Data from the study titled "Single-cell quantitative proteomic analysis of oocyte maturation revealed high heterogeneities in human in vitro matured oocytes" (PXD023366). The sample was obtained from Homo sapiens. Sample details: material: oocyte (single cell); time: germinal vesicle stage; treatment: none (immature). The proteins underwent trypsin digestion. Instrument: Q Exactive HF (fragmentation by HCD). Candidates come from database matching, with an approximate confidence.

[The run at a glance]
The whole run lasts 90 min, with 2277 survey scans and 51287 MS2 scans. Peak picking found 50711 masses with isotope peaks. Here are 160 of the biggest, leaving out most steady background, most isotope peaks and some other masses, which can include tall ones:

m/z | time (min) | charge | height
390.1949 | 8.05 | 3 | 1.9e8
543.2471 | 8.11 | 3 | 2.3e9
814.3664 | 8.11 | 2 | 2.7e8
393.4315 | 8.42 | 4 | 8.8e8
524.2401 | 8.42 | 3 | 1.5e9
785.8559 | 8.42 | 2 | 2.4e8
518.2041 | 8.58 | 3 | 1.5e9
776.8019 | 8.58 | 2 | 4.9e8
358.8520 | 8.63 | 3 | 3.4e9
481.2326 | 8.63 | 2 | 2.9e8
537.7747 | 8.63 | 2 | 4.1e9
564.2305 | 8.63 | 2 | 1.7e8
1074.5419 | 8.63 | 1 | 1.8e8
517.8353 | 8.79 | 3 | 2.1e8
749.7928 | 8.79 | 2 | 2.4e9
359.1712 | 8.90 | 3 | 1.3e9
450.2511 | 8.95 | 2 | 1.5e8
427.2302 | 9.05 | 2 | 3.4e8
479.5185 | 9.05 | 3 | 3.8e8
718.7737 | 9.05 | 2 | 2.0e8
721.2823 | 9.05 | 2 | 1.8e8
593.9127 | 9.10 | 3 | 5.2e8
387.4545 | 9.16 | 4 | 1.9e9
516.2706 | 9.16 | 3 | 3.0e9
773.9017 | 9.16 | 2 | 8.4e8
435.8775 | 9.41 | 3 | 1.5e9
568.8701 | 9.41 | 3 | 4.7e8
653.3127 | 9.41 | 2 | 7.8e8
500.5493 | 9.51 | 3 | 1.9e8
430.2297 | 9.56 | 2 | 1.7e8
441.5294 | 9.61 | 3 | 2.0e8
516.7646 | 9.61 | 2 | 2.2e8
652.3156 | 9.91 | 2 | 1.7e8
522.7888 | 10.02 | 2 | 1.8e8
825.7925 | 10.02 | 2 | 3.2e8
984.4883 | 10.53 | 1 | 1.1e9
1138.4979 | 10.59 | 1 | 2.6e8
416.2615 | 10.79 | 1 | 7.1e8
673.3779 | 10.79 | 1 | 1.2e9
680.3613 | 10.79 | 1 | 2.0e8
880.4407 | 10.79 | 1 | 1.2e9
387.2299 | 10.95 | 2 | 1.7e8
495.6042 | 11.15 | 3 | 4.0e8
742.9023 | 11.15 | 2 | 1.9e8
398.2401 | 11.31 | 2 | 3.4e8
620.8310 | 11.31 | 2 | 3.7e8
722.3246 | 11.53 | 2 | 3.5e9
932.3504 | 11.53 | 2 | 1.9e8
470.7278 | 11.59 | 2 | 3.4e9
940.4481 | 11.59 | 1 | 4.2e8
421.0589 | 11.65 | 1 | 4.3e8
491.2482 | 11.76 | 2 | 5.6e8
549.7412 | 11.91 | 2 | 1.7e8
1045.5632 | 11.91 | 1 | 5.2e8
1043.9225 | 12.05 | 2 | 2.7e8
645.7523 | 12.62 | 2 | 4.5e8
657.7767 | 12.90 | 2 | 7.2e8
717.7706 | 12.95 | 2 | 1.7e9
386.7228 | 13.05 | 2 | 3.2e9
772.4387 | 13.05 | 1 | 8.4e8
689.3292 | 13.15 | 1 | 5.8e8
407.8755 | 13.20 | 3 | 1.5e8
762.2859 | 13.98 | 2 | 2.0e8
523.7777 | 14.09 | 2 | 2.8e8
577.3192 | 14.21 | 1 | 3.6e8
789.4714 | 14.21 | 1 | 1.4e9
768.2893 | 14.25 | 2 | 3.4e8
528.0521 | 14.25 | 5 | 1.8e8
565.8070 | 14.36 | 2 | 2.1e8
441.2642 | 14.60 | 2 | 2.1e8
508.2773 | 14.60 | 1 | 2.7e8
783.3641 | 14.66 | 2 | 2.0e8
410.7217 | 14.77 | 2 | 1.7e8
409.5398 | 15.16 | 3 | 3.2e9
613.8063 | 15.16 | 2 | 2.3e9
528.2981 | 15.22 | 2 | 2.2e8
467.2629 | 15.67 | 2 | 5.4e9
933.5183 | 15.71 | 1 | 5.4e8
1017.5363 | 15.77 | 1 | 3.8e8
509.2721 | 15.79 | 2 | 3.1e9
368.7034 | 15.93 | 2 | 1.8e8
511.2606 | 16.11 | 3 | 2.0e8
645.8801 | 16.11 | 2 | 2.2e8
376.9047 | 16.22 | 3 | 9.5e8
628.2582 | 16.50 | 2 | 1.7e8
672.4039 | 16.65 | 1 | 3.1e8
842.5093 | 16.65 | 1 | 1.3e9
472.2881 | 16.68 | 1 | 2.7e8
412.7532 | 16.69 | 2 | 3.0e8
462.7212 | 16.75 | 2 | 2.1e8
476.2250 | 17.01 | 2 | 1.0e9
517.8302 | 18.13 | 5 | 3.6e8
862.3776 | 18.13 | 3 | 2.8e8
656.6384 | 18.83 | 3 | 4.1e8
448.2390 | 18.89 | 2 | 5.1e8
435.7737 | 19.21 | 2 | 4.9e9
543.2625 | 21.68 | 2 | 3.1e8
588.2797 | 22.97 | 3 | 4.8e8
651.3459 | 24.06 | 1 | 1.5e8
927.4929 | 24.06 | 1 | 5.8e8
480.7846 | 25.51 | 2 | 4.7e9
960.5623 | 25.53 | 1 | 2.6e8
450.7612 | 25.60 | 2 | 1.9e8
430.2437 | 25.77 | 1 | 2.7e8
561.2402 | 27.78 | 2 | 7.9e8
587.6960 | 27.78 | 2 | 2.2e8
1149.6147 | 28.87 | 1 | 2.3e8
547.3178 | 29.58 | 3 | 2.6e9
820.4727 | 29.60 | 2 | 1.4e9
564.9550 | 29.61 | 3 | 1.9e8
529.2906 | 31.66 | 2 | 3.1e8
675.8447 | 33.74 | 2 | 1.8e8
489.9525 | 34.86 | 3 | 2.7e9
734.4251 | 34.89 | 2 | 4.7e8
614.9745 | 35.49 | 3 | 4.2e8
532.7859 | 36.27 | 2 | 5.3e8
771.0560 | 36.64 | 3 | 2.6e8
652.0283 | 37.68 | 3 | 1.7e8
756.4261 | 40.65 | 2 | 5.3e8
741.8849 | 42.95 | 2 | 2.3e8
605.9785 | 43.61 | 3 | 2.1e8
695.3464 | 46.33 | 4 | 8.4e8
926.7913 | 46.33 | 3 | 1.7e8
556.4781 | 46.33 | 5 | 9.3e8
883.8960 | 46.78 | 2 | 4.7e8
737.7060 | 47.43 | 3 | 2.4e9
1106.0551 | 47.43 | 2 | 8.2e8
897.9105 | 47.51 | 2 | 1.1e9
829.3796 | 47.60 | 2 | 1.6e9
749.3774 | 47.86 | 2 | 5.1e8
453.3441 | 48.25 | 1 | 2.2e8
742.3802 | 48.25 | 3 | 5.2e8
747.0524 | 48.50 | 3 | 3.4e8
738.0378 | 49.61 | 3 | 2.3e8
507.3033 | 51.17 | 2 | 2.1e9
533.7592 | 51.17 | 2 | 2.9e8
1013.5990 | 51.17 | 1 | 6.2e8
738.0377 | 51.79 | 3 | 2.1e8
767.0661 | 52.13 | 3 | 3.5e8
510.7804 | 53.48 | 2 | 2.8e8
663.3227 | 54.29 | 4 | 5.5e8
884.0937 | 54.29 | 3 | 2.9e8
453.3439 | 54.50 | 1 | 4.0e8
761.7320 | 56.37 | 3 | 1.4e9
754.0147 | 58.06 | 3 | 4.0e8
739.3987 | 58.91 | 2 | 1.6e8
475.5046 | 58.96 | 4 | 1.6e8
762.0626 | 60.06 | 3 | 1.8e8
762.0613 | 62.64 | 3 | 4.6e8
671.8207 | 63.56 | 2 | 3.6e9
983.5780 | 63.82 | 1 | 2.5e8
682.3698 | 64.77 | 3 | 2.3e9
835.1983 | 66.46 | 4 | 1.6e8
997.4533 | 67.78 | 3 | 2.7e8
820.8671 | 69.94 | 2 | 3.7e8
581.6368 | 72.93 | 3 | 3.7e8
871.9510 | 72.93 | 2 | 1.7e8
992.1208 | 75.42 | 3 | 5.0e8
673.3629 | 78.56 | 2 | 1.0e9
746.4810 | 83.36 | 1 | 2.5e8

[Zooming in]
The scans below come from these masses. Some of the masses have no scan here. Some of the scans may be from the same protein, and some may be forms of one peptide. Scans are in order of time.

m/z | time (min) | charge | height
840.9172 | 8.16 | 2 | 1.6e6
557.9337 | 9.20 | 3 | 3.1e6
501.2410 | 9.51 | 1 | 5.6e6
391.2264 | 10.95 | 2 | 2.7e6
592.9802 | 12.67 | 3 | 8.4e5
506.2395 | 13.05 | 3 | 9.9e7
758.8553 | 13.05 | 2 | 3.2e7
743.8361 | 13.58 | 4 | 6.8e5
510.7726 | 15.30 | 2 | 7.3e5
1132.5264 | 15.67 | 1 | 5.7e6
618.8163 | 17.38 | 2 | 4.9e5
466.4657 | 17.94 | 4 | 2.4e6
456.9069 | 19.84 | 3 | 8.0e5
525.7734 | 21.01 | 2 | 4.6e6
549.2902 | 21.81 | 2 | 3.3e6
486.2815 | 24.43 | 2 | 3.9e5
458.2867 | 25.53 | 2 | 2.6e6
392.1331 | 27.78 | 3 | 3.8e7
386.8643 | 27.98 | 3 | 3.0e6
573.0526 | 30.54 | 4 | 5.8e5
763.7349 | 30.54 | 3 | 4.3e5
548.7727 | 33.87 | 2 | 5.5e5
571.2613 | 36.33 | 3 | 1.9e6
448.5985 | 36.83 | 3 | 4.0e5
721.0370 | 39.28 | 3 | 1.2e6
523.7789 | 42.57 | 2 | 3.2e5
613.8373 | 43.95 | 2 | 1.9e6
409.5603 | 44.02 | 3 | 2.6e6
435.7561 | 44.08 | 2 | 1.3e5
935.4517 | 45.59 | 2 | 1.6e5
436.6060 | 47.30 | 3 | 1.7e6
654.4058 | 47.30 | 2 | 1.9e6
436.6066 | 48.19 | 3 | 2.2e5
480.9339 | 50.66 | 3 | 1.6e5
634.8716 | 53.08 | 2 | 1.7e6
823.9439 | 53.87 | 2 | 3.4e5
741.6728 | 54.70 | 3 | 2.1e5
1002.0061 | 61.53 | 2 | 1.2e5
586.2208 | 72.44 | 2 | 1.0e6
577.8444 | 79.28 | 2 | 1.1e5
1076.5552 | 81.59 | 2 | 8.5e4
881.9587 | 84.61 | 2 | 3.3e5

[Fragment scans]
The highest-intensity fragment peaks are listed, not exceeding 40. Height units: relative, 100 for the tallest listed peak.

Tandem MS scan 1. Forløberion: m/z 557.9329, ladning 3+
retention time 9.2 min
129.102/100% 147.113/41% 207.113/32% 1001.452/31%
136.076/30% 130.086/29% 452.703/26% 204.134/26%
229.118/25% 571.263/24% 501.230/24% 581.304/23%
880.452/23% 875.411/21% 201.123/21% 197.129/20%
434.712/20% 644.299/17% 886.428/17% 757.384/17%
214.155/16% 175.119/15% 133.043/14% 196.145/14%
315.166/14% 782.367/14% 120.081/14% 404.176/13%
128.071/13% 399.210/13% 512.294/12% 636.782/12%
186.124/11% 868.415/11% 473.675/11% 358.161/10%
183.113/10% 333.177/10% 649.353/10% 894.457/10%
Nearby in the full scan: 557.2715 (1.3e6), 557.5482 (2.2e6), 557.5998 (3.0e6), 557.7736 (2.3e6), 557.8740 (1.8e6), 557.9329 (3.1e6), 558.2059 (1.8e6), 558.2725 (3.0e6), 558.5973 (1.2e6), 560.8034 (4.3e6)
Possible sequences: {"QLSAMSC(+57.02)SSAHLHSR": "high"}
Source protein: Phosphatidylinositol-3,5-bisphosphate 3-phosphatase MTMR3 (MTMR3, Q13615)
Ions assigned: Imm-C(cam) 133.043 | y1 175.119 | a2 214.155 | y3 399.210 | y4 512.294 | y10^2+ 571.263 | y11^2+ 636.782 | y5 649.353 | y8 894.457

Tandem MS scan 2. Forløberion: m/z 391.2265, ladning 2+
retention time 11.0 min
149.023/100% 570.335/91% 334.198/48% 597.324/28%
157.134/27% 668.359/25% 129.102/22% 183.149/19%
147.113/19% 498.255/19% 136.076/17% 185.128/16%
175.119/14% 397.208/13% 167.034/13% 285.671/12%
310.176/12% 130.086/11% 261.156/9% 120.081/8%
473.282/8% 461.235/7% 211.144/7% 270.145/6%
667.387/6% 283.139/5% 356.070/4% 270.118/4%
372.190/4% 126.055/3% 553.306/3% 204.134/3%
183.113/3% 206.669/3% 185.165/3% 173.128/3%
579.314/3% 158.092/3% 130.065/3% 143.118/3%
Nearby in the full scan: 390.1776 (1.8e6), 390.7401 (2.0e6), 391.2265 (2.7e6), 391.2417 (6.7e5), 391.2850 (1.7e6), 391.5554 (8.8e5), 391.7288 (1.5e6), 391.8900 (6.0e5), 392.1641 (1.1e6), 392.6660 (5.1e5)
Possible sequences: {"LAVTSYK": "very high"}
Source protein: Kinesin-like protein KIF13B (KIF13B, Q9NQT8) (or a close relative)
Ions assigned: y1-18 129.102 | y1-17 130.086 | Imm-Y 136.076 | y1 147.113 | a2 157.134 | b2 185.128 | y2 310.176 | y3 397.208 | y4 498.255 | y5-18 579.314 | y5 597.324 | y6 668.359

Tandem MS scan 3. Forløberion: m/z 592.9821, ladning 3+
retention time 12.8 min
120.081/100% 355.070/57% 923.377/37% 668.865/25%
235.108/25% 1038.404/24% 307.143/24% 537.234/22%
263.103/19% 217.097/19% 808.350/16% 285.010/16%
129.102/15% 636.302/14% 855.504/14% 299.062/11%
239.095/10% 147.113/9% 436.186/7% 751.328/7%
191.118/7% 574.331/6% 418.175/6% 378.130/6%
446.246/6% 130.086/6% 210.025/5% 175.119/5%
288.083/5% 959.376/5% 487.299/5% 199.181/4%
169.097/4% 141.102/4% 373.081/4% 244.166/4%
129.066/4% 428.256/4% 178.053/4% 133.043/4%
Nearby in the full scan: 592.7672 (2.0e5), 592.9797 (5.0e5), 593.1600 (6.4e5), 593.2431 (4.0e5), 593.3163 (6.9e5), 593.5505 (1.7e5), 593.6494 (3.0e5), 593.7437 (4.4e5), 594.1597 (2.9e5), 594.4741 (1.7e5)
Possible sequences: {"AGGSPAPGPETPAISPSKR": "high"}
Source protein: Deoxyuridine 5'-triphosphate nucleotidohydrolase, mitochondrial (DUT, P33316)
Ions assigned: b2 129.066 | y1 175.119 | y8^2+ 428.256 | y4 487.299 | y5 574.331 | y13^2+ 668.865 | y8 855.504
Further peaks fit a co-eluting peptide: FDDGDVTEC(+57.02)K (2+, m/z 593.24): y1 147.113 | b2 263.103 | y2 307.143 | b3 378.130 | y3 436.186 | y4 537.234 | y5 636.302 | y6 751.328 | y7 808.350 | y8 923.377 | y9 1038.404

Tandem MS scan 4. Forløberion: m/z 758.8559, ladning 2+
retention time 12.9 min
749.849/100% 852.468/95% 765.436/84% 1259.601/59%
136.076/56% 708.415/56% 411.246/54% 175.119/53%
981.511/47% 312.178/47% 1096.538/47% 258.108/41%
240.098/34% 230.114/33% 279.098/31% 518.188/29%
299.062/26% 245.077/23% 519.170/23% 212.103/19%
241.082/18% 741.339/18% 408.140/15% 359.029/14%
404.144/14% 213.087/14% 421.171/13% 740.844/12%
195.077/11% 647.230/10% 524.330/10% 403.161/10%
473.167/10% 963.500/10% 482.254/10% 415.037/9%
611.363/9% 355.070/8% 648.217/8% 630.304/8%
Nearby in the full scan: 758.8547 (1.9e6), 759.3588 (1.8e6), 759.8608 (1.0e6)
Possible sequences: {"QEYDESGPSIVHR": "very high"}
Source protein: Actin, cytoplasmic 2 (ACTG1, P63261) (or a close relative)
Ions assigned: Imm-Y 136.076 | y1 175.119 | a2 230.114 | b2-18 240.098 | b2-17 241.082 | int. DE 245.077 | b2 258.108 | int. YD 279.098 | y2 312.178 | b3-18 403.161 | b3-17 404.144 | int. EYD 408.140 | y3 411.246 | b3 421.171 | y9-18^2+ 482.254 | b4-18 518.188 | b4-17 519.170 | y4 524.330 | y5 611.363 | y11^2+ 630.304 | b5-18 647.230 | b5-17 648.217 | y6 708.415 | precursor-18^2+ 749.849 | y7 765.436 | y8 852.468 | y9-18 963.500 | y9 981.511 | y10 1096.538 | y11 1259.601

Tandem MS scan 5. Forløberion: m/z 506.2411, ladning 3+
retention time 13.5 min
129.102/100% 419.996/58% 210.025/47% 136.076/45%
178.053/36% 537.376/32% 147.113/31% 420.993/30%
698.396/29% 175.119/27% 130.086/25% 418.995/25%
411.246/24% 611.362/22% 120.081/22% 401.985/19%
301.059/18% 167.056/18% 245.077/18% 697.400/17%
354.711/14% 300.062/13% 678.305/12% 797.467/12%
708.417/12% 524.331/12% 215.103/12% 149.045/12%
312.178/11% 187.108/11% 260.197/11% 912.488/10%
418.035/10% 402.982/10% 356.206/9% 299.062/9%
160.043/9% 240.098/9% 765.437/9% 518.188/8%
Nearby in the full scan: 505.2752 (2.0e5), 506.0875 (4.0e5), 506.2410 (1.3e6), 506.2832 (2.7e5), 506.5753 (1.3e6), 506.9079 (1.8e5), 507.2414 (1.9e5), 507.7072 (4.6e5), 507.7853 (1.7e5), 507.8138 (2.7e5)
Same neutral mass as scan 4, at another charge. The peaks in common include that scan's y1, y2, y3, y4, y5, y6 and y7.
Possible sequences: {"QEYDESGPSIVHR": "very high"}
Source protein: Actin, cytoplasmic 2 (ACTG1, P63261) (or a close relative)
Ions assigned: Imm-Y 136.076 | y1 175.119 | b2-18 240.098 | y2 312.178 | y6^2+ 354.711 | y3 411.246 | b4-18 518.188 | y4 524.331 | y5 611.362 | y6 708.417 | y7 765.437

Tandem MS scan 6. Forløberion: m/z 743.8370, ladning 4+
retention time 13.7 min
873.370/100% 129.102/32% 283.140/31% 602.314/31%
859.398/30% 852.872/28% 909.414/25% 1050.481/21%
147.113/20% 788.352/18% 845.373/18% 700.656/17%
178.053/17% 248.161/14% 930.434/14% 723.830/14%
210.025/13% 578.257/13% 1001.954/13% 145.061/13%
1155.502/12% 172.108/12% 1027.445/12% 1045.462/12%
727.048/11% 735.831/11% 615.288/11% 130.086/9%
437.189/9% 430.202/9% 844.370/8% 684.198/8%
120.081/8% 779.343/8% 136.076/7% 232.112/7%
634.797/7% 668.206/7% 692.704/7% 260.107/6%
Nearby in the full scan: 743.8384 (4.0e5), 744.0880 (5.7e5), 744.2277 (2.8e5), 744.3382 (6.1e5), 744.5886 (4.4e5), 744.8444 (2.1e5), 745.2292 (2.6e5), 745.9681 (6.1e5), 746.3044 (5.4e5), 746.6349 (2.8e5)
Possible sequences: {"SGADRQEEPGQLEESGEKDAPC(+57.02)PQETK": "very high"}
Source protein: Protein ZAR1-like (ZAR1L, A6NP61)
Ions assigned: y1-18 129.102 | y1-17 130.086 | b2 145.061 | y1 147.113 | y2 248.161 | int. PGQ 283.140 | y7^2+ 430.202 | b8^2+ 437.189 | b11^2+ 578.257 | y5 602.314 | b6 615.288 | b12^2+ 634.797 | y19^3+ 700.656 | y13^2+ 723.830 | y14-18^2+ 779.343 | y14^2+ 788.352 | a8 845.373 | y15^2+ 852.872 | y7 859.398 | b8 873.370 | y16^2+ 909.414 | y8 930.434 | y18^2+ 1001.954 | b10 1027.445 | y9 1045.462 | y19^2+ 1050.481 | b11 1155.502

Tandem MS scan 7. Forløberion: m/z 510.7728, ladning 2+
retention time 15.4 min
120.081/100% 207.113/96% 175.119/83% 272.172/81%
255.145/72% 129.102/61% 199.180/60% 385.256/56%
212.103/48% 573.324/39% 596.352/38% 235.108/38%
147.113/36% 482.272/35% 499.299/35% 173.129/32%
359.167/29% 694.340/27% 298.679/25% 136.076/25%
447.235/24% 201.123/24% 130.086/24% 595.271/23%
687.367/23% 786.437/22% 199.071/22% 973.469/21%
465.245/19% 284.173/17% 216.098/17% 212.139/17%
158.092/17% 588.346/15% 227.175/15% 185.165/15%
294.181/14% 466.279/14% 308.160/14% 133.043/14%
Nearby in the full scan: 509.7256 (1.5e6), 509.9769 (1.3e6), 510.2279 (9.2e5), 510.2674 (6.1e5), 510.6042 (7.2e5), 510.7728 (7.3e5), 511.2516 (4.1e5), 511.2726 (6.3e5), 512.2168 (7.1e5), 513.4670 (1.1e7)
Possible sequences: {"SFVNPTVEK": "very high"}
Source protein: Zona pellucida sperm-binding protein 4 (ZP4, Q12836)
Ions assigned: Imm-F 120.081 | y1-18 129.102 | y1-17 130.086 | y1 147.113 | a2 207.113 | b2 235.108 | y5 573.324 | y6 687.367 | y7 786.437

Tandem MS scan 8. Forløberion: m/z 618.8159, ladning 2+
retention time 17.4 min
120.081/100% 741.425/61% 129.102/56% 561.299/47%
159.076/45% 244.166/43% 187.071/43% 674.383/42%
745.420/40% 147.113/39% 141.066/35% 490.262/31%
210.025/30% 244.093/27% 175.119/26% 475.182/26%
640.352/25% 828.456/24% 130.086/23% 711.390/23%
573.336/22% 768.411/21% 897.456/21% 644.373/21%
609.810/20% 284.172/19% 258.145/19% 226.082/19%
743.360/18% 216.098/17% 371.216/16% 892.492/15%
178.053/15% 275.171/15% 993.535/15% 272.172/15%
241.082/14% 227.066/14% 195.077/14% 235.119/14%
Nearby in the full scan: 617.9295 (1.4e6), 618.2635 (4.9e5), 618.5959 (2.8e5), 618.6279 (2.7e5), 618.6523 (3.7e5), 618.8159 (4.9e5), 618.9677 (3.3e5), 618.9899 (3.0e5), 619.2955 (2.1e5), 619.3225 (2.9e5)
Possible sequences: {"QDTFALASQQK": "very high"}
Source protein: 3-ketoacyl-CoA thiolase, peroxisomal (ACAA1, P09110)
Ions assigned: Imm-F 120.081 | y1-18 129.102 | y1-17 130.086 | int. AS-18 141.066 | y1 147.113 | int. AS 159.076 | a2 216.098 | b2-18 226.082 | b2-17 227.066 | b2 244.093 | y2-17 258.145 | y2 275.171 | b4-17 475.182 | y4 490.262 | y5 561.299 | precursor-18^2+ 609.810 | y6 674.383 | y7 745.420 | y8 892.492 | y9 993.535

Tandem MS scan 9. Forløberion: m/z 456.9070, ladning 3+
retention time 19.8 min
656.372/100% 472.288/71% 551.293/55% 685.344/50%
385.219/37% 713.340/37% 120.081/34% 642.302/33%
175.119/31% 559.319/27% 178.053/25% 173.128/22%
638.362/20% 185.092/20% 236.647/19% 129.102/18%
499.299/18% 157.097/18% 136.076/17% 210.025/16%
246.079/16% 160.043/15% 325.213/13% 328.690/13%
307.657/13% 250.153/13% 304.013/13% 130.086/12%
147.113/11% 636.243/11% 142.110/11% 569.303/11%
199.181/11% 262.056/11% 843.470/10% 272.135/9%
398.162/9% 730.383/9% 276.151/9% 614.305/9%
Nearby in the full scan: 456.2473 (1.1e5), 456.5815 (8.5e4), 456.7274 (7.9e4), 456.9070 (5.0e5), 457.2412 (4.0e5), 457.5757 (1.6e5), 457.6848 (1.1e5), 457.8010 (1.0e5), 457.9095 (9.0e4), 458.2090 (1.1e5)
Possible sequences: {"DRLPC(+57.02)APSPISR": "very high"}
Source protein: Zona pellucida sperm-binding protein 4 (ZP4, Q12836)
Ions assigned: int. PS-28 157.097 | y1 175.119 | int. PS 185.092 | y4^2+ 236.647 | b2 272.135 | y6^2+ 328.690 | b3 385.219 | y4 472.288 | y5 559.319 | a5 614.305 | y6-18 638.362 | b5 642.302 | y6 656.372 | a6 685.344 | b6 713.340

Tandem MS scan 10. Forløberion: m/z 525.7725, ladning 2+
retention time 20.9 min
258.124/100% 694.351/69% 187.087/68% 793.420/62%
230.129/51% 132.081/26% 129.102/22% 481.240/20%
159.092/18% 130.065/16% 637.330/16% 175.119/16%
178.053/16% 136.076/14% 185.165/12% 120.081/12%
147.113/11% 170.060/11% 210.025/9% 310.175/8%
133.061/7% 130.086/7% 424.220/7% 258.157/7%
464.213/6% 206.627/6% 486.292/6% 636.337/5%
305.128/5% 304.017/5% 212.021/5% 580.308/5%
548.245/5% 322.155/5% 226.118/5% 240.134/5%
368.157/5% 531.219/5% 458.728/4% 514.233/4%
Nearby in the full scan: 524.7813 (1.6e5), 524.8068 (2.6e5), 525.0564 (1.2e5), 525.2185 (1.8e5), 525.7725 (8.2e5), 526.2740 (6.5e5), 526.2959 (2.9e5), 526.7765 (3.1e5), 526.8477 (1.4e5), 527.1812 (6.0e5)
Possible sequences: {"AWVGGVGNYK": "very high"}
Source protein: Branched-chain-amino-acid aminotransferase, mitochondrial (BCAT2, O15382)
Ions assigned: y1-18 129.102 | y1-17 130.086 | Imm-Y 136.076 | y1 147.113 | Imm-W 159.092 | a2 230.129 | b2 258.124 | y2 310.175 | y3 424.220 | y4-17 464.213 | y4 481.240 | y5 580.308 | y6 637.330 | y7 694.351 | y8 793.420

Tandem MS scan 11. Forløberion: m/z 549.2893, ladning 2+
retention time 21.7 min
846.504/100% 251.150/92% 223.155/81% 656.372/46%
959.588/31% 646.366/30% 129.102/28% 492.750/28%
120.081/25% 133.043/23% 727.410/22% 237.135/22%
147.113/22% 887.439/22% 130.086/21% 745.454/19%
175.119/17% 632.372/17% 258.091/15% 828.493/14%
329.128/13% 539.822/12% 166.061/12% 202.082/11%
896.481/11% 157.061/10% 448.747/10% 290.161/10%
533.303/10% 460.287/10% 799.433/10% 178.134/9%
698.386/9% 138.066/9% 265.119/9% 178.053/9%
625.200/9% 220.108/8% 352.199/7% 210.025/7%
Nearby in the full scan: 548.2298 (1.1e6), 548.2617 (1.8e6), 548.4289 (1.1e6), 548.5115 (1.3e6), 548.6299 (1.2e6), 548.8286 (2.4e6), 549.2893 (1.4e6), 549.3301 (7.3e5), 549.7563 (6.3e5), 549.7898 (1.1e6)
Possible sequences: {"LPC(+57.02)APSPISR": "high"}
Source protein: Zona pellucida sperm-binding protein 4 (ZP4, Q12836)
Ions assigned: Imm-C(cam) 133.043 | y1 175.119 | y9^2+ 492.750 | y6 656.372 | y7 727.410 | y8 887.439

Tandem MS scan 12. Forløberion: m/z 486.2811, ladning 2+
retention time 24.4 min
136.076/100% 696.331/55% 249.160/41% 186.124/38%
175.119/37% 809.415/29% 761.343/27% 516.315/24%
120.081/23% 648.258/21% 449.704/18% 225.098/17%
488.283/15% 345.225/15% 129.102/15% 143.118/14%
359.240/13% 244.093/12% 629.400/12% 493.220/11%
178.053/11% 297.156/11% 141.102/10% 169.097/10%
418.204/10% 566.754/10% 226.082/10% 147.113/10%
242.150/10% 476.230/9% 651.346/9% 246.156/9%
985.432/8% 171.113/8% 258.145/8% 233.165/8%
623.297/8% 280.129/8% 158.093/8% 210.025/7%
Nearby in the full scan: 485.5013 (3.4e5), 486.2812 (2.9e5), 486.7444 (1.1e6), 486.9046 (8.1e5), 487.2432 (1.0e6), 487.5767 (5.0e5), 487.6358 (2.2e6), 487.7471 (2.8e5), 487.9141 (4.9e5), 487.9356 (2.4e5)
Possible sequences: {"ENVLGALQK": "high"}
Source protein: LisH domain-containing protein ARMC9 (ARMC9, Q7Z3E5)
Ions assigned: y1-18 129.102 | y1 147.113 | b2-18 226.082 | b2 244.093 | y2-17 258.145 | y5 516.315 | y6 629.400
Further peaks fit a co-eluting peptide: NVLFSHLDDNER (3+, m/z 486.90): y1 175.119 | y3 418.204 | y5 648.258 | y6 761.343 | y8 985.432

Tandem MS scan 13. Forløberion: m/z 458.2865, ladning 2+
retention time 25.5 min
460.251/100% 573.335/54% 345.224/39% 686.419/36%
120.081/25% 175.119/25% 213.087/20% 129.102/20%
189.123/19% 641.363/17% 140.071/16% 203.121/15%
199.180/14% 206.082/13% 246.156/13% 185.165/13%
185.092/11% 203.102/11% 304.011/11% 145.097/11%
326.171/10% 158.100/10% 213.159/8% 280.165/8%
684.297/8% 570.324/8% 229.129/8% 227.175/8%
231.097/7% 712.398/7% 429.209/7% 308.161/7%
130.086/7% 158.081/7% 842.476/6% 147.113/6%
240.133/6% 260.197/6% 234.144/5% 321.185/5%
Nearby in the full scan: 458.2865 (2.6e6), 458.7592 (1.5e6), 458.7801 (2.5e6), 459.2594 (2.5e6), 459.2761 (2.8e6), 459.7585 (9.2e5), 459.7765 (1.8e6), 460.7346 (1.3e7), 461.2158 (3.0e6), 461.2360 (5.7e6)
Possible sequences: {"KELTVAVR": "moderate", "KELERLK": "very low"}
The evidence is split between these peptides.
Source protein: RUN domain-containing protein 1 (RUNDC1, Q96C34), if the peptide is right
Ions assigned under the best match: y1 175.119 | b2-18 240.133 | y3 345.224

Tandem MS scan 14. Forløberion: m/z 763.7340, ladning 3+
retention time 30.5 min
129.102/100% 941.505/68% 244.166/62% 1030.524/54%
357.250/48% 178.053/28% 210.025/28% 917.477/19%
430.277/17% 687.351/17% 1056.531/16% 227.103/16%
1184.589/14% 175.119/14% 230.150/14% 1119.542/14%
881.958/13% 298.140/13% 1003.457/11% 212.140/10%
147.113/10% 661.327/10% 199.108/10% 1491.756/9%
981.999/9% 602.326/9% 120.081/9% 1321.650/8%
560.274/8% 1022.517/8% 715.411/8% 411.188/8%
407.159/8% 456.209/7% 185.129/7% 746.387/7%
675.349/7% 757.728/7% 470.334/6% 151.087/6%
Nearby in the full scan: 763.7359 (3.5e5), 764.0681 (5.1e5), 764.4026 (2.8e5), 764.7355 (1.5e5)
Possible sequences: {"KTPEASAIGLHQDPELGDAALR": "very high"}
Source protein: Phosphatidylinositol-3,5-bisphosphate 3-phosphatase MTMR3 (MTMR3, Q13615)
Ions assigned: y1 175.119 | int. AI 185.129 | int. TP 199.108 | b2-18 212.140 | int. PE 227.103 | b2 230.150 | int. PEA 298.140 | y4 430.277 | int. PEASA 456.209 | y6 602.326 | y12^2+ 661.327 | y20^3+ 687.351 | y7 715.411 | y14^2+ 746.387 | precursor-18^3+ 757.728 | y17^2+ 881.958 | y18^2+ 917.477 | y9 941.505 | y19^2+ 981.999 | y20^2+ 1030.524 | y10 1056.531 | y11 1184.589 | y12 1321.650 | y14 1491.756

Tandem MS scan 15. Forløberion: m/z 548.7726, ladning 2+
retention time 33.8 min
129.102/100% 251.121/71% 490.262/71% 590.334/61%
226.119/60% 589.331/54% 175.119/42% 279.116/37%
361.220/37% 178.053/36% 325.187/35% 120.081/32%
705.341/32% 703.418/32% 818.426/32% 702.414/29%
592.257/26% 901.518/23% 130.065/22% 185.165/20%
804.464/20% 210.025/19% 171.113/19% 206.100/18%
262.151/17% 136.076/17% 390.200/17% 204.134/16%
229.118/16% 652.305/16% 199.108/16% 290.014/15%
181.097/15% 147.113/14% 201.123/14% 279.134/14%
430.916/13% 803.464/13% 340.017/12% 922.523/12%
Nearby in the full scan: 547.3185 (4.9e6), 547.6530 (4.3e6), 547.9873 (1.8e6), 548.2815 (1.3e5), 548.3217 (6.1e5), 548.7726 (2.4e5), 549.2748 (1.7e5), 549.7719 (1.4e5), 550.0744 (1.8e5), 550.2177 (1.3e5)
Possible sequences: {"MFILSDGEGK": "very high"}
Source protein: Replication protein A 14 kDa subunit (RPA3, P35244)
Ions assigned: Imm-F 120.081 | y1-18 129.102 | y1 147.113 | y2 204.134 | a2 251.121 | b2 279.116 | y4 390.200 | y6 592.257 | y7 705.341 | y8 818.426

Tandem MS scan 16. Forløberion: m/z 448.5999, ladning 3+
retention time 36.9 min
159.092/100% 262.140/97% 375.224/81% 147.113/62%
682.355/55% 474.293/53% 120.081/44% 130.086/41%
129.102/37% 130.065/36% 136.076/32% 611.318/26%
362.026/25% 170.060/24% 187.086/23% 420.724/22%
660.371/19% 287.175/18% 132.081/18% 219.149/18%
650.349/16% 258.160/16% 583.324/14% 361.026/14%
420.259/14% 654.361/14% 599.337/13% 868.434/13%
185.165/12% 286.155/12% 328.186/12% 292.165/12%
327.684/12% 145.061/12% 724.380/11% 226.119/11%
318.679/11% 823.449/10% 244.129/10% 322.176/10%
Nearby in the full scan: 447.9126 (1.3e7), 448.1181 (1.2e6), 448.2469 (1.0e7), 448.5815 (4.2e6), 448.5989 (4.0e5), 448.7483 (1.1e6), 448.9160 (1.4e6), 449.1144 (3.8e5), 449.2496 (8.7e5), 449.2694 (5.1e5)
Possible sequences: none found

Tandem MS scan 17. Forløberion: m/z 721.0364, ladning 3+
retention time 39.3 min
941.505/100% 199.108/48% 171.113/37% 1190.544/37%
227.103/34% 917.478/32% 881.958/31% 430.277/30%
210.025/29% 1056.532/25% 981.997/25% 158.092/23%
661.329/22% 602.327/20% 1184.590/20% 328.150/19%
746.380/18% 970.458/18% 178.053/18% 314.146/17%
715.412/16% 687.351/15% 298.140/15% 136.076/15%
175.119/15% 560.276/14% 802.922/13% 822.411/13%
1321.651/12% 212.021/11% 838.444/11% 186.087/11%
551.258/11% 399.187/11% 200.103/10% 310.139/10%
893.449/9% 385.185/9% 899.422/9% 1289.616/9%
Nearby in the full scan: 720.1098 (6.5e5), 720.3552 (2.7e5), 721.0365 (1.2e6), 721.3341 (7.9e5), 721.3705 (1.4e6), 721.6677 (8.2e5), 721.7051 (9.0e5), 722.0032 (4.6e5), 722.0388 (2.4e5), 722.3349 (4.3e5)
Compared with scan 14, the neutral mass is about 128.09 Da lighter. The peaks in common include scan 14's y11, y12, y12^2+, y14^2+, y17^2+, y18^2+, y19^2+ and y20^3+.
Possible sequences: {"TPEASAIGLHQDPELGDAALR": "very high"}
Source protein: Phosphatidylinositol-3,5-bisphosphate 3-phosphatase MTMR3 (MTMR3, Q13615)
Ions assigned: y1-17 158.092 | a2 171.113 | y1 175.119 | b2 199.108 | int. PE 227.103 | int. PEA 298.140 | b3-18 310.139 | b3 328.150 | b4 399.187 | y4 430.277 | y6 602.327 | y12^2+ 661.329 | y20^3+ 687.351 | y7 715.412 | y14^2+ 746.380 | y15^2+ 802.922 | y16^2+ 838.444 | y17^2+ 881.958 | y18^2+ 917.478 | y9 941.505 | y19^2+ 981.997 | y10 1056.532 | y11 1184.590 | y12 1321.651
Further peaks fit a co-eluting peptide: NAQAIEDMVGYAQETQHEK (3+, m/z 721.33): b2 186.087 | b3 314.146 | b4 385.185 | y7 899.422 | y8 970.458 | y10 1190.544 | y11 1289.616

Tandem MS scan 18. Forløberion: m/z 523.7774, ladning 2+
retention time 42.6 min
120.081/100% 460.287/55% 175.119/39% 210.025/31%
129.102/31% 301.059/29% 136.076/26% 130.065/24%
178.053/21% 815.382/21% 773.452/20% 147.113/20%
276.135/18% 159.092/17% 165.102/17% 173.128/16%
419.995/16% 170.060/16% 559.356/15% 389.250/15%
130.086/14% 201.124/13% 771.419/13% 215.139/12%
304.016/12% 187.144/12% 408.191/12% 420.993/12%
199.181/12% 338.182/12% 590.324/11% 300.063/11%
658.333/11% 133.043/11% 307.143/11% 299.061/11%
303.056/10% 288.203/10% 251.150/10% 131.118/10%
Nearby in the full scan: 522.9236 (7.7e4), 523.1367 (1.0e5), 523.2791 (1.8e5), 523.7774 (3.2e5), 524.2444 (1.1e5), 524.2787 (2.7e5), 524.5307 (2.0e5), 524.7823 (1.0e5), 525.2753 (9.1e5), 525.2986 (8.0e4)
Possible sequences: {"FQLHLTC(+57.02)K": "very high"}
Source protein: Phosphatidylinositol-3,5-bisphosphate 3-phosphatase MTMR3 (MTMR3, Q13615)
Ions assigned: Imm-F 120.081 | y1-18 129.102 | y1-17 130.086 | Imm-C(cam) 133.043 | y1 147.113 | b2 276.135 | y2 307.143 | y3 408.191 | y5 658.333 | y6 771.419

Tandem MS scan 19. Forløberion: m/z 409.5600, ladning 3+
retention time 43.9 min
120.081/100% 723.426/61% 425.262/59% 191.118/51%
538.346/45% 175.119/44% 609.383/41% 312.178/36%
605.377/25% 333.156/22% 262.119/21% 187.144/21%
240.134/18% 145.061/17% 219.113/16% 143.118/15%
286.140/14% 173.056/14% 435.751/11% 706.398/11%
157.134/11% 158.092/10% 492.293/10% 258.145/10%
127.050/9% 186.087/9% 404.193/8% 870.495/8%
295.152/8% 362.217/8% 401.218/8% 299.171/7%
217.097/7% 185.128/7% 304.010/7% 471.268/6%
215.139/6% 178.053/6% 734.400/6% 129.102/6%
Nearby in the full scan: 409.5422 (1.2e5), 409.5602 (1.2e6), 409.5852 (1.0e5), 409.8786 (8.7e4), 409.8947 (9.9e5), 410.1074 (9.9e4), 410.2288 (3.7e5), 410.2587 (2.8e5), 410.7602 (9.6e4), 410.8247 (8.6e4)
Possible sequences: {"DGLAFNALIHR": "very high"}
Source protein: Alpha-actinin-4 (ACTN4, O43707) (or a close relative)
Ions assigned: Imm-F 120.081 | a2 145.061 | int. LA-28 157.134 | y1-17 158.092 | b2 173.056 | y1 175.119 | int. LA 185.128 | int. NA 186.087 | int. AF-28 191.118 | int. AF 219.113 | a3 258.145 | int. FN 262.119 | b3 286.140 | y2-17 295.152 | int. NAL 299.171 | y2 312.178 | int. AFN 333.156 | y6^2+ 362.217 | int. AFNA 404.193 | y3 425.262 | y7^2+ 435.751 | y8^2+ 471.268 | y4 538.346 | y5 609.383 | y6-17 706.398 | y6 723.426 | y7 870.495

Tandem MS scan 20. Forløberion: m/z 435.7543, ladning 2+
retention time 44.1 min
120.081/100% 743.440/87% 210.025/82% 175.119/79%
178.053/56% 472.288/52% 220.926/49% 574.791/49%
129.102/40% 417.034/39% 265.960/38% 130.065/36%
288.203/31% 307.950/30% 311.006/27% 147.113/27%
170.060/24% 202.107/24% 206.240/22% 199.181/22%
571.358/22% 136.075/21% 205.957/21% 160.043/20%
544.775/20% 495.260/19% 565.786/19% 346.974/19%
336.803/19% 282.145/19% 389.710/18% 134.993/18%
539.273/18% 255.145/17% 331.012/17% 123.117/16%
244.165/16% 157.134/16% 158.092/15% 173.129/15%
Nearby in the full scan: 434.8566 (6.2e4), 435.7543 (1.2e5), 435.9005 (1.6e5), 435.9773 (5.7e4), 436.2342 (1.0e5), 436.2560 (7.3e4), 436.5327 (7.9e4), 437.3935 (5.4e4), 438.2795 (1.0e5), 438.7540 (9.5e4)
Possible sequences: no confident match

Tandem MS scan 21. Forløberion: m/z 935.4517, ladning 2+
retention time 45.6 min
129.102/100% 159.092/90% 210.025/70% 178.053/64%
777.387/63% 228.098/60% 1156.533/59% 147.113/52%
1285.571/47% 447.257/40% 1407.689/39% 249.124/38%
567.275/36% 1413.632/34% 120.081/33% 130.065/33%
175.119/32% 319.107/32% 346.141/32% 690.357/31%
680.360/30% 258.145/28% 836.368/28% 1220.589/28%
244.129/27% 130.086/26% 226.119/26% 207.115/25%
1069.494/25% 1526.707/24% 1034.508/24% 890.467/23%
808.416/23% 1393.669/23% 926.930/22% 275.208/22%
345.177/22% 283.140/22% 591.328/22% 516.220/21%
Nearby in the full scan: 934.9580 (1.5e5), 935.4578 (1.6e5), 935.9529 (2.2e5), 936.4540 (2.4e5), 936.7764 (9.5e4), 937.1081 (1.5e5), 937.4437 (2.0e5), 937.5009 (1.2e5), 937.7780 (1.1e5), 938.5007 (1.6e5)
Possible sequences: {"EFSVN(+0.98)ENQLQLYQEK": "low", "EFSVNEN(+0.98)QLQLYQEK": "very low"}
Same sequence; the site is what is uncertain.
Source protein: 1-phosphatidylinositol 4,5-bisphosphate phosphodiesterase gamma-2 (PLCG2, P16885)
Ions assigned under the best match: Imm-F 120.081 | y1-18 129.102 | y1-17 130.086 | y1 147.113 | a2 249.124 | y2-18 258.145 | b3-18 346.141 | y4 567.275 | y5 680.360 | y6 808.416 | precursor-17^2+ 926.930 | y11 1407.689

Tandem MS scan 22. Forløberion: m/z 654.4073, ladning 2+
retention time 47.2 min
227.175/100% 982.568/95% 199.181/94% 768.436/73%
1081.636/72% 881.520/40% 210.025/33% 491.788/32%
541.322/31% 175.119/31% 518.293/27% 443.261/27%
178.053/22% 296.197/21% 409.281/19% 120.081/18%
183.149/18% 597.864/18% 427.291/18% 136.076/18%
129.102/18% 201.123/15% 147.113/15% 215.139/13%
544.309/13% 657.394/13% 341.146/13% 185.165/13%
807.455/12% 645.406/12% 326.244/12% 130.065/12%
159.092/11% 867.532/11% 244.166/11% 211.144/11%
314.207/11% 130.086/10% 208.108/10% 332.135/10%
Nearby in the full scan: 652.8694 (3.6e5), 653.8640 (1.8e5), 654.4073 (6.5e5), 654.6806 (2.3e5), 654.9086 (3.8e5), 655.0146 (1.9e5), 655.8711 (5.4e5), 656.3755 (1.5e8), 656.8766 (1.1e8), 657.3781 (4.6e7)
Possible sequences: {"ILVTLLHTLER": "very high"}
Source protein: Acetyl-CoA acetyltransferase, cytosolic (ACAT2, Q9BWD1)
Ions assigned: y1 175.119 | a2 199.181 | int. VT 201.123 | int. TL 215.139 | b2 227.175 | int. LVT-18 296.197 | int. LVT 314.207 | b3 326.244 | b4-18 409.281 | b4 427.291 | y8^2+ 491.788 | y4 518.293 | y9^2+ 541.322 | y10^2+ 597.864 | precursor-18^2+ 645.406 | y6 768.436 | y7 881.520 | y8 982.568 | y9 1081.636

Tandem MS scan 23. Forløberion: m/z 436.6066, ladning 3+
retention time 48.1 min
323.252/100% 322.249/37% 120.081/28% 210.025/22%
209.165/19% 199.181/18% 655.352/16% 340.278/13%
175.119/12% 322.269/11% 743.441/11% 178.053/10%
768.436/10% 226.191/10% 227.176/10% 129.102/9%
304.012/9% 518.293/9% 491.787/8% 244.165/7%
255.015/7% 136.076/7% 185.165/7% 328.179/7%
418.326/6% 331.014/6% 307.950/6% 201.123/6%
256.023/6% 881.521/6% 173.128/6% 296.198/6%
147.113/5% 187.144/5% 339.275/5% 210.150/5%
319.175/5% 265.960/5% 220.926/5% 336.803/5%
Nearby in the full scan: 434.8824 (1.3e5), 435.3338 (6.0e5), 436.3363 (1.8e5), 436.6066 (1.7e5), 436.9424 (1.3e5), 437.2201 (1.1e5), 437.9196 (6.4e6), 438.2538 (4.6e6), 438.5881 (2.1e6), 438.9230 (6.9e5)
The same neutral mass as scan 22, in a different charge state. Shared peaks include that scan's b2, y1, y4, y6, y7 and y8^2+.
Possible sequences: {"ILVTLLHTLER": "very high"}
Source protein: Acetyl-CoA acetyltransferase, cytosolic (ACAT2, Q9BWD1)
Ions assigned: y1 175.119 | a2 199.181 | b2-18 209.165 | b2 227.176 | y5-18^2+ 319.175 | y5^2+ 328.179 | y8^2+ 491.787 | y4 518.293 | y5 655.352 | y6 768.436 | y7 881.521

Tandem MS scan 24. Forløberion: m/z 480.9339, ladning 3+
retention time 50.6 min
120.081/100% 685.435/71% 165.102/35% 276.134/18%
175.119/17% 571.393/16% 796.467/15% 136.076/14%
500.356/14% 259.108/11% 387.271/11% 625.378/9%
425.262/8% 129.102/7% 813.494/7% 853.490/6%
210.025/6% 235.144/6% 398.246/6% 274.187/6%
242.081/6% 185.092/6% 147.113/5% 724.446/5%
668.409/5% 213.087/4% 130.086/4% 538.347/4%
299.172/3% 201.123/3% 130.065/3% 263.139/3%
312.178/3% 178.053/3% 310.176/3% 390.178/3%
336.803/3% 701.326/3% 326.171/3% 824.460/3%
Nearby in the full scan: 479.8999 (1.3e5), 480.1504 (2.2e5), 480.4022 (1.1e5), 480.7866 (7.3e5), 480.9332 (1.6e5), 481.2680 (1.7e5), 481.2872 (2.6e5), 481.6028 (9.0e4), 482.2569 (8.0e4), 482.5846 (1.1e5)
Possible sequences: {"DPIYVEVSILHR": "very high"}
Source protein: Zona pellucida sperm-binding protein 4 (ZP4, Q12836)
Ions assigned: Imm-Y 136.076 | y1 175.119 | a2 185.092 | b2 213.087 | y2 312.178 | b3 326.171 | y3 425.262 | y4 538.347 | y5 625.378 | y6 724.446 | y7 853.490
Further peaks fit a co-eluting peptide: FQNALLVR (2+, m/z 480.78): y2 274.187 | b2 276.134 | y3 387.271 | b3 390.178 | y4 500.356 | y5 571.393 | y6 685.435 | y7 813.494

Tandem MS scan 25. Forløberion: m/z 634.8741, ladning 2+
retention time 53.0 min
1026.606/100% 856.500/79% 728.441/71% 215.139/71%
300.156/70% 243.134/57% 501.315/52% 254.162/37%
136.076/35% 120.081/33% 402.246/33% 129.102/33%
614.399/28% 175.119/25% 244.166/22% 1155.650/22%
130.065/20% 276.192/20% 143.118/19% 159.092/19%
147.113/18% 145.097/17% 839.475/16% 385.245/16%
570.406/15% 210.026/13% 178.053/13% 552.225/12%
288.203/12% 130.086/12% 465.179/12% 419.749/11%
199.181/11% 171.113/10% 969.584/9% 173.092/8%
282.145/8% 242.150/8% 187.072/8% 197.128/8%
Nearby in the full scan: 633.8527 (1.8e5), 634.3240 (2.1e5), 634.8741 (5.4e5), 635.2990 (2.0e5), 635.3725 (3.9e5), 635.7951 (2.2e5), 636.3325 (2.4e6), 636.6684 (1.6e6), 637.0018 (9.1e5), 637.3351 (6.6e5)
Possible sequences: {"IEGLQNLVNLR": "very high"}
Source protein: Protein phosphatase 1 regulatory subunit 7 (PPP1R7, Q15435)
Ions assigned: int. GL-28 143.118 | int. GL 171.113 | y1 175.119 | int. EG 187.072 | a2 215.139 | int. LQ 242.150 | b2 243.134 | b3-18 282.145 | y2 288.203 | b3 300.156 | y3 402.246 | y4 501.315 | y5 614.399 | y6 728.441 | y7-17 839.475 | y7 856.500 | y8 969.584 | y9 1026.606 | y10 1155.650

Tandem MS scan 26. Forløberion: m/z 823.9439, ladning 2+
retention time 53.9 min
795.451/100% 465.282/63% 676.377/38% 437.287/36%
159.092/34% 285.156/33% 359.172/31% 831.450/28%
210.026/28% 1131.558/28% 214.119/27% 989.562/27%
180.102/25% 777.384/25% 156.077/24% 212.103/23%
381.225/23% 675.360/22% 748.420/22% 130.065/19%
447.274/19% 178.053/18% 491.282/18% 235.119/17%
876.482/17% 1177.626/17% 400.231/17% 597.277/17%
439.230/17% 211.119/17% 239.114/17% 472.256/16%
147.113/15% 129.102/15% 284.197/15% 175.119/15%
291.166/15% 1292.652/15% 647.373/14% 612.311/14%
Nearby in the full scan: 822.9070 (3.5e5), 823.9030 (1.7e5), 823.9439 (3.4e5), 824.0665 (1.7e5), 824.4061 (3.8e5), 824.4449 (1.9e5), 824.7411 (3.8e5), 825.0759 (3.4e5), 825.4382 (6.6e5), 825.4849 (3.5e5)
Possible sequences: {"LGIADGMLQTGVTVGSK": "very high"}
Source protein: NAD(P)H oxidoreductase RTN4IP1, mitochondrial (RTN4IP1, Q8WWV3)
Ions assigned: y1-18 129.102 | y1 147.113 | b3 284.197 | y3 291.166 | y5 491.282 | y7 647.373 | y8 748.420 | y9 876.482 | y10 989.562 | y12 1177.626 | y13 1292.652

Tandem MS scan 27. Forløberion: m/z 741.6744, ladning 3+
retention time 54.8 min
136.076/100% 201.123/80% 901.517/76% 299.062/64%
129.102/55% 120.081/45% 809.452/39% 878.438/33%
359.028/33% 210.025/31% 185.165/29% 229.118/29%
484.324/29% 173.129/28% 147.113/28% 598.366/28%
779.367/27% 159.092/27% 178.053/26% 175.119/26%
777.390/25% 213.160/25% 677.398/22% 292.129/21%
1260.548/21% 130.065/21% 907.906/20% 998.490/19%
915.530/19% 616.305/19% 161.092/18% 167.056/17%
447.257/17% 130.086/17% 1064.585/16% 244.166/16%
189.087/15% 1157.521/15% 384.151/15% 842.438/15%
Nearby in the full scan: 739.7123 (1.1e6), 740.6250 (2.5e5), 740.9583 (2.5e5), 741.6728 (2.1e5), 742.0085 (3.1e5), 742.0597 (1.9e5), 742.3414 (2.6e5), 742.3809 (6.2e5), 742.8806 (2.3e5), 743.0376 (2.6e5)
Possible sequences: {"DLYQEWKEC(+57.02)EEDNPVIR": "high"}
Source protein: Kinesin-like protein KIF13B (KIF13B, Q9NQT8)
Ions assigned: Imm-Y 136.076 | Imm-W 159.092 | y1 175.119 | a2 201.123 | b2 229.118 | y4 484.324 | y5 598.366 | y7 842.438 | y14-17^2+ 907.906 | y10 1260.548

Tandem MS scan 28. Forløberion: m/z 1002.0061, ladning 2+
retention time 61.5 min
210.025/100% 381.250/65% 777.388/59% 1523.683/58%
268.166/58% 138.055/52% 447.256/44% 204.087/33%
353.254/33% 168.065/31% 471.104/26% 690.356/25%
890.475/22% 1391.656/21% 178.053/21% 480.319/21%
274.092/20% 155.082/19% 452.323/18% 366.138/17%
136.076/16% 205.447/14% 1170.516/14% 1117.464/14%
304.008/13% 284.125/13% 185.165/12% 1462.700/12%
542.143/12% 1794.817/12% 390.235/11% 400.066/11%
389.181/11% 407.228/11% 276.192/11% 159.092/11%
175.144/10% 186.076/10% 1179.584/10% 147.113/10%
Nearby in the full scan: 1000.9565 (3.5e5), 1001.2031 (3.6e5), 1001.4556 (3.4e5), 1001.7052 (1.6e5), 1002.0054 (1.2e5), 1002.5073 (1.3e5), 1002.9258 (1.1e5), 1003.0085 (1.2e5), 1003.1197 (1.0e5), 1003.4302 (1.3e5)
Possible sequences: {"PGLLVPANAPDYC(+57.02)IDPYK": "high"}
Source protein: Protein ZAR1-like (ZAR1L, A6NP61)
Ions assigned: Imm-Y 136.076 | y1 147.113 | b2 155.082 | b3 268.166 | int. APD 284.125 | a4 353.254 | b4 381.250 | y3 407.228 | a5 452.323 | b5 480.319 | y9 1170.516 | y13 1523.683

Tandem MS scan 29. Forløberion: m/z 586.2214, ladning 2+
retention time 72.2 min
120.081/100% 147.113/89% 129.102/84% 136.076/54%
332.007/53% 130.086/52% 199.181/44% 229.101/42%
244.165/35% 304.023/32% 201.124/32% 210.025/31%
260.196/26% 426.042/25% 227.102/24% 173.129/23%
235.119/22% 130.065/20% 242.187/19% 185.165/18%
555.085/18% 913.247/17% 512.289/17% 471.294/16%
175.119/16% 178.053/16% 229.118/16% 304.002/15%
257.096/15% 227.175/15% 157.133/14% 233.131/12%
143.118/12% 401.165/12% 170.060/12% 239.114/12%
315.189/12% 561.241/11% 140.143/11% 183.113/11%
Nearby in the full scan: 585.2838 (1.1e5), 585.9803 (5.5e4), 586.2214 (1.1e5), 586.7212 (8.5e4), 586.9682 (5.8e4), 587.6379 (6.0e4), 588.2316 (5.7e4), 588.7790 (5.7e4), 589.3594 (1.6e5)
Possible sequences: not identified

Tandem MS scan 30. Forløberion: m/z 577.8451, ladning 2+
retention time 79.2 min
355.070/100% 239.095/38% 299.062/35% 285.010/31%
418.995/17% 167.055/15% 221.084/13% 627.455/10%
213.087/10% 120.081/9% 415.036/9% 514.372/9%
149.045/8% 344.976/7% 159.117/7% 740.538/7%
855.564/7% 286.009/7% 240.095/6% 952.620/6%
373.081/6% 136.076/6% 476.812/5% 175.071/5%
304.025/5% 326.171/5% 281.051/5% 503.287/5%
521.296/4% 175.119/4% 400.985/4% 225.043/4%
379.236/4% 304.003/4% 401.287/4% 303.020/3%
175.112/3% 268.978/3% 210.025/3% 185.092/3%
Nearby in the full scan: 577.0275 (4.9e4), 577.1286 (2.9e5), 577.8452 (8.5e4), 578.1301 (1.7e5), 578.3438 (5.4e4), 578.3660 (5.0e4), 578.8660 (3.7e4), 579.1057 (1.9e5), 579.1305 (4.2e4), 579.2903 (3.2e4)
Possible sequences: {"DSPDLLLLLR": "high"}
Source protein: Negative elongation factor B (NELFB, Q8WX92)
Ions assigned: a2 175.071 | y1 175.119 | y3 401.287 | y8^2+ 476.812 | y4 514.372 | y5 627.455 | y6 740.538 | y7 855.564 | y8 952.620

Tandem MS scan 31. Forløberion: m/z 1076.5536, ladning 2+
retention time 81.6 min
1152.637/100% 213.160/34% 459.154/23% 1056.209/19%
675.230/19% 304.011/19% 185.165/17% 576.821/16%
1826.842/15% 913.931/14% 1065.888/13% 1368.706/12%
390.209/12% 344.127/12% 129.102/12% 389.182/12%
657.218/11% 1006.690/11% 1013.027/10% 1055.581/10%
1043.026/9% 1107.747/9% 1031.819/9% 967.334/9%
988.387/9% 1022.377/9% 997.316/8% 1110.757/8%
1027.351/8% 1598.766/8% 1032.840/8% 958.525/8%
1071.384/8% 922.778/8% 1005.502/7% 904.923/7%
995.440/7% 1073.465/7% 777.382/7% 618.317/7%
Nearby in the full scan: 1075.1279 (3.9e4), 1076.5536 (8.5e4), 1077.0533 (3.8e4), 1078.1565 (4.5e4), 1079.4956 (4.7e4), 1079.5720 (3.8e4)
Possible sequences: {"LVLPMDDSEPPLNLLDNTR": "very high"}
Source protein: Sodium/hydrogen exchanger 6 (SLC9A6, Q92581)
Ions assigned: a2 185.165 | b2 213.160 | int. PMD 344.127 | y3 390.209 | int. PMDD 459.154 | y10^2+ 576.821 | y5 618.317 | int. PMDDSE 675.230 | y16-18^2+ 904.923 | y16^2+ 913.931 | y8 958.525 | y9 1055.581 | y10 1152.637 | y12 1368.706 | y14 1598.766 | y16 1826.842

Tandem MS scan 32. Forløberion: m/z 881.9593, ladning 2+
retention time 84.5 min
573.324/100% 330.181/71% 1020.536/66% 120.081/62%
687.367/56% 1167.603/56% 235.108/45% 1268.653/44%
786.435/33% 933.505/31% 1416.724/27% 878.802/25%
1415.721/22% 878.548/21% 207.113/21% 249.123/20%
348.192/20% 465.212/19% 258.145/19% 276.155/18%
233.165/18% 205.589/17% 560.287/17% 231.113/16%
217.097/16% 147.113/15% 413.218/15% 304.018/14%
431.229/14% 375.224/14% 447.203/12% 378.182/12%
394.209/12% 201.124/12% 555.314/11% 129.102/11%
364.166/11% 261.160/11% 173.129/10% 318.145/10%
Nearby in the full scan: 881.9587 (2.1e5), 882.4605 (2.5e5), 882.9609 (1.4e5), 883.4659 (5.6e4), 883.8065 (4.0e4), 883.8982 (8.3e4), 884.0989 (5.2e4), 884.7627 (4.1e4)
Relative to scan 7, this peptide measures about 742.37 Da heavier. Shared peaks include scan 7's y1, y5, y6 and y7.
Possible sequences: {"FSIFTFSFVNPTVEK": "very high"}
Source protein: Zona pellucida sperm-binding protein 4 (ZP4, Q12836)
Ions assigned: Imm-F 120.081 | y1-18 129.102 | y1 147.113 | int. SI-28 173.129 | int. SI 201.124 | a2 207.113 | b2-18 217.097 | int. FT-18 231.113 | int. IF-28 233.165 | b2 235.108 | int. FT 249.123 | y2-18 258.145 | int. IF 261.160 | y2 276.155 | b3-18 330.181 | b3 348.192 | y3 375.224 | y5-18 555.314 | y5 573.324 | y6 687.367 | y7 786.435 | y8 933.505 | y9 1020.536 | y10 1167.603 | y11 1268.653 | y12 1415.721 | y12 isotope 1416.724

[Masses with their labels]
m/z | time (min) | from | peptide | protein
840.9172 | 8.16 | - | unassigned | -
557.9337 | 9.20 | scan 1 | QLSAMSC(+57.02)SSAHLHSR | MTMR3
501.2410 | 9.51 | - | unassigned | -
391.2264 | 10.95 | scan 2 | LAVTSYK | KIF13B (or a close relative)
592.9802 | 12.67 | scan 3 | AGGSPAPGPETPAISPSKR | DUT
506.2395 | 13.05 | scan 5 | QEYDESGPSIVHR | ACTG1 (or a close relative)
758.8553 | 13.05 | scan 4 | QEYDESGPSIVHR | ACTG1 (or a close relative)
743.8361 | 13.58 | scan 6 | SGADRQEEPGQLEESGEKDAPC(+57.02)PQETK | ZAR1L
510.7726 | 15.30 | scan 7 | SFVNPTVEK | ZP4
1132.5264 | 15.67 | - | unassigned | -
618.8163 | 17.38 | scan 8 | QDTFALASQQK | ACAA1
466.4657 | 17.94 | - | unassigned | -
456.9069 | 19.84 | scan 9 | DRLPC(+57.02)APSPISR | ZP4
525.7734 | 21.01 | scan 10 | AWVGGVGNYK | BCAT2
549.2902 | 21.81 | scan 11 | LPC(+57.02)APSPISR | ZP4
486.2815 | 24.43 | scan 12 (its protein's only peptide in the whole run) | ENVLGALQK | ARMC9 (rests on one peptide)
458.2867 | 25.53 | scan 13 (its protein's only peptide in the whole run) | KELTVAVR (uncertain) | RUNDC1, if the peptide is right (rests on one peptide)
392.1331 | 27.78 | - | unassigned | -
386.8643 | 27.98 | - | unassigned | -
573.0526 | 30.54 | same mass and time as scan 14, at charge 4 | KTPEASAIGLHQDPELGDAALR | MTMR3
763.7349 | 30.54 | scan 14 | KTPEASAIGLHQDPELGDAALR | MTMR3
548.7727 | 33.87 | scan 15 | MFILSDGEGK | RPA3
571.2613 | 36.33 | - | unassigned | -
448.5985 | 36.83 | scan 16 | unassigned | -
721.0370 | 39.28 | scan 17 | TPEASAIGLHQDPELGDAALR | MTMR3
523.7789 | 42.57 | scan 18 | FQLHLTC(+57.02)K | MTMR3
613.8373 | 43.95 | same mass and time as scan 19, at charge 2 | DGLAFNALIHR | ACTN4 (or a close relative)
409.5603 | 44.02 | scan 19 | DGLAFNALIHR | ACTN4 (or a close relative)
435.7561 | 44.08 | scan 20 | unassigned | -
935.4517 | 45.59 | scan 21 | EFSVN(+0.98)ENQLQLYQEK (site uncertain) | PLCG2
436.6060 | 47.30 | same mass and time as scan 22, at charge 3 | ILVTLLHTLER | ACAT2
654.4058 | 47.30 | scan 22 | ILVTLLHTLER | ACAT2
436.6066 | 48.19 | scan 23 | ILVTLLHTLER | ACAT2
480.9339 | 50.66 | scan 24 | DPIYVEVSILHR | ZP4
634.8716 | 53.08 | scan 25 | IEGLQNLVNLR | PPP1R7
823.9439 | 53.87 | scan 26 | LGIADGMLQTGVTVGSK | RTN4IP1
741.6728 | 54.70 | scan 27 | DLYQEWKEC(+57.02)EEDNPVIR | KIF13B
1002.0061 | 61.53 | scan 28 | PGLLVPANAPDYC(+57.02)IDPYK | ZAR1L
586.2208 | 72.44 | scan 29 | unassigned | -
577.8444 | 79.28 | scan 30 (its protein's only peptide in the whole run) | DSPDLLLLLR | NELFB (rests on one peptide)
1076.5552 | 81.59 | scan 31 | LVLPMDDSEPPLNLLDNTR | SLC9A6
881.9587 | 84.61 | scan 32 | FSIFTFSFVNPTVEK | ZP4

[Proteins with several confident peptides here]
- Scans 1, 14, 17 and 18: 4 peptides of Phosphatidylinositol-3,5-bisphosphate 3-phosphatase MTMR3 (MTMR3, Q13615). These scans cover residues 85-92, 730-751 and 973-987 of its 1198 residues.
- Scans 2 and 27: 2 peptides of Kinesin-like protein KIF13B (KIF13B, Q9NQT8). These scans cover residues 189-195 and 765-781 of its 1826 residues. 1 of the peptides could also come from a close relative.
- Scans 6 and 28: 2 peptides of Protein ZAR1-like (ZAR1L, A6NP61). These scans cover residues 47-64 and 173-199 of its 321 residues.
- Scans 7, 9, 11, 24 and 32: 5 peptides of Zona pellucida sperm-binding protein 4 (ZP4, Q12836). These scans cover residues 150-161, 344-355 and 417-431 of its 540 residues.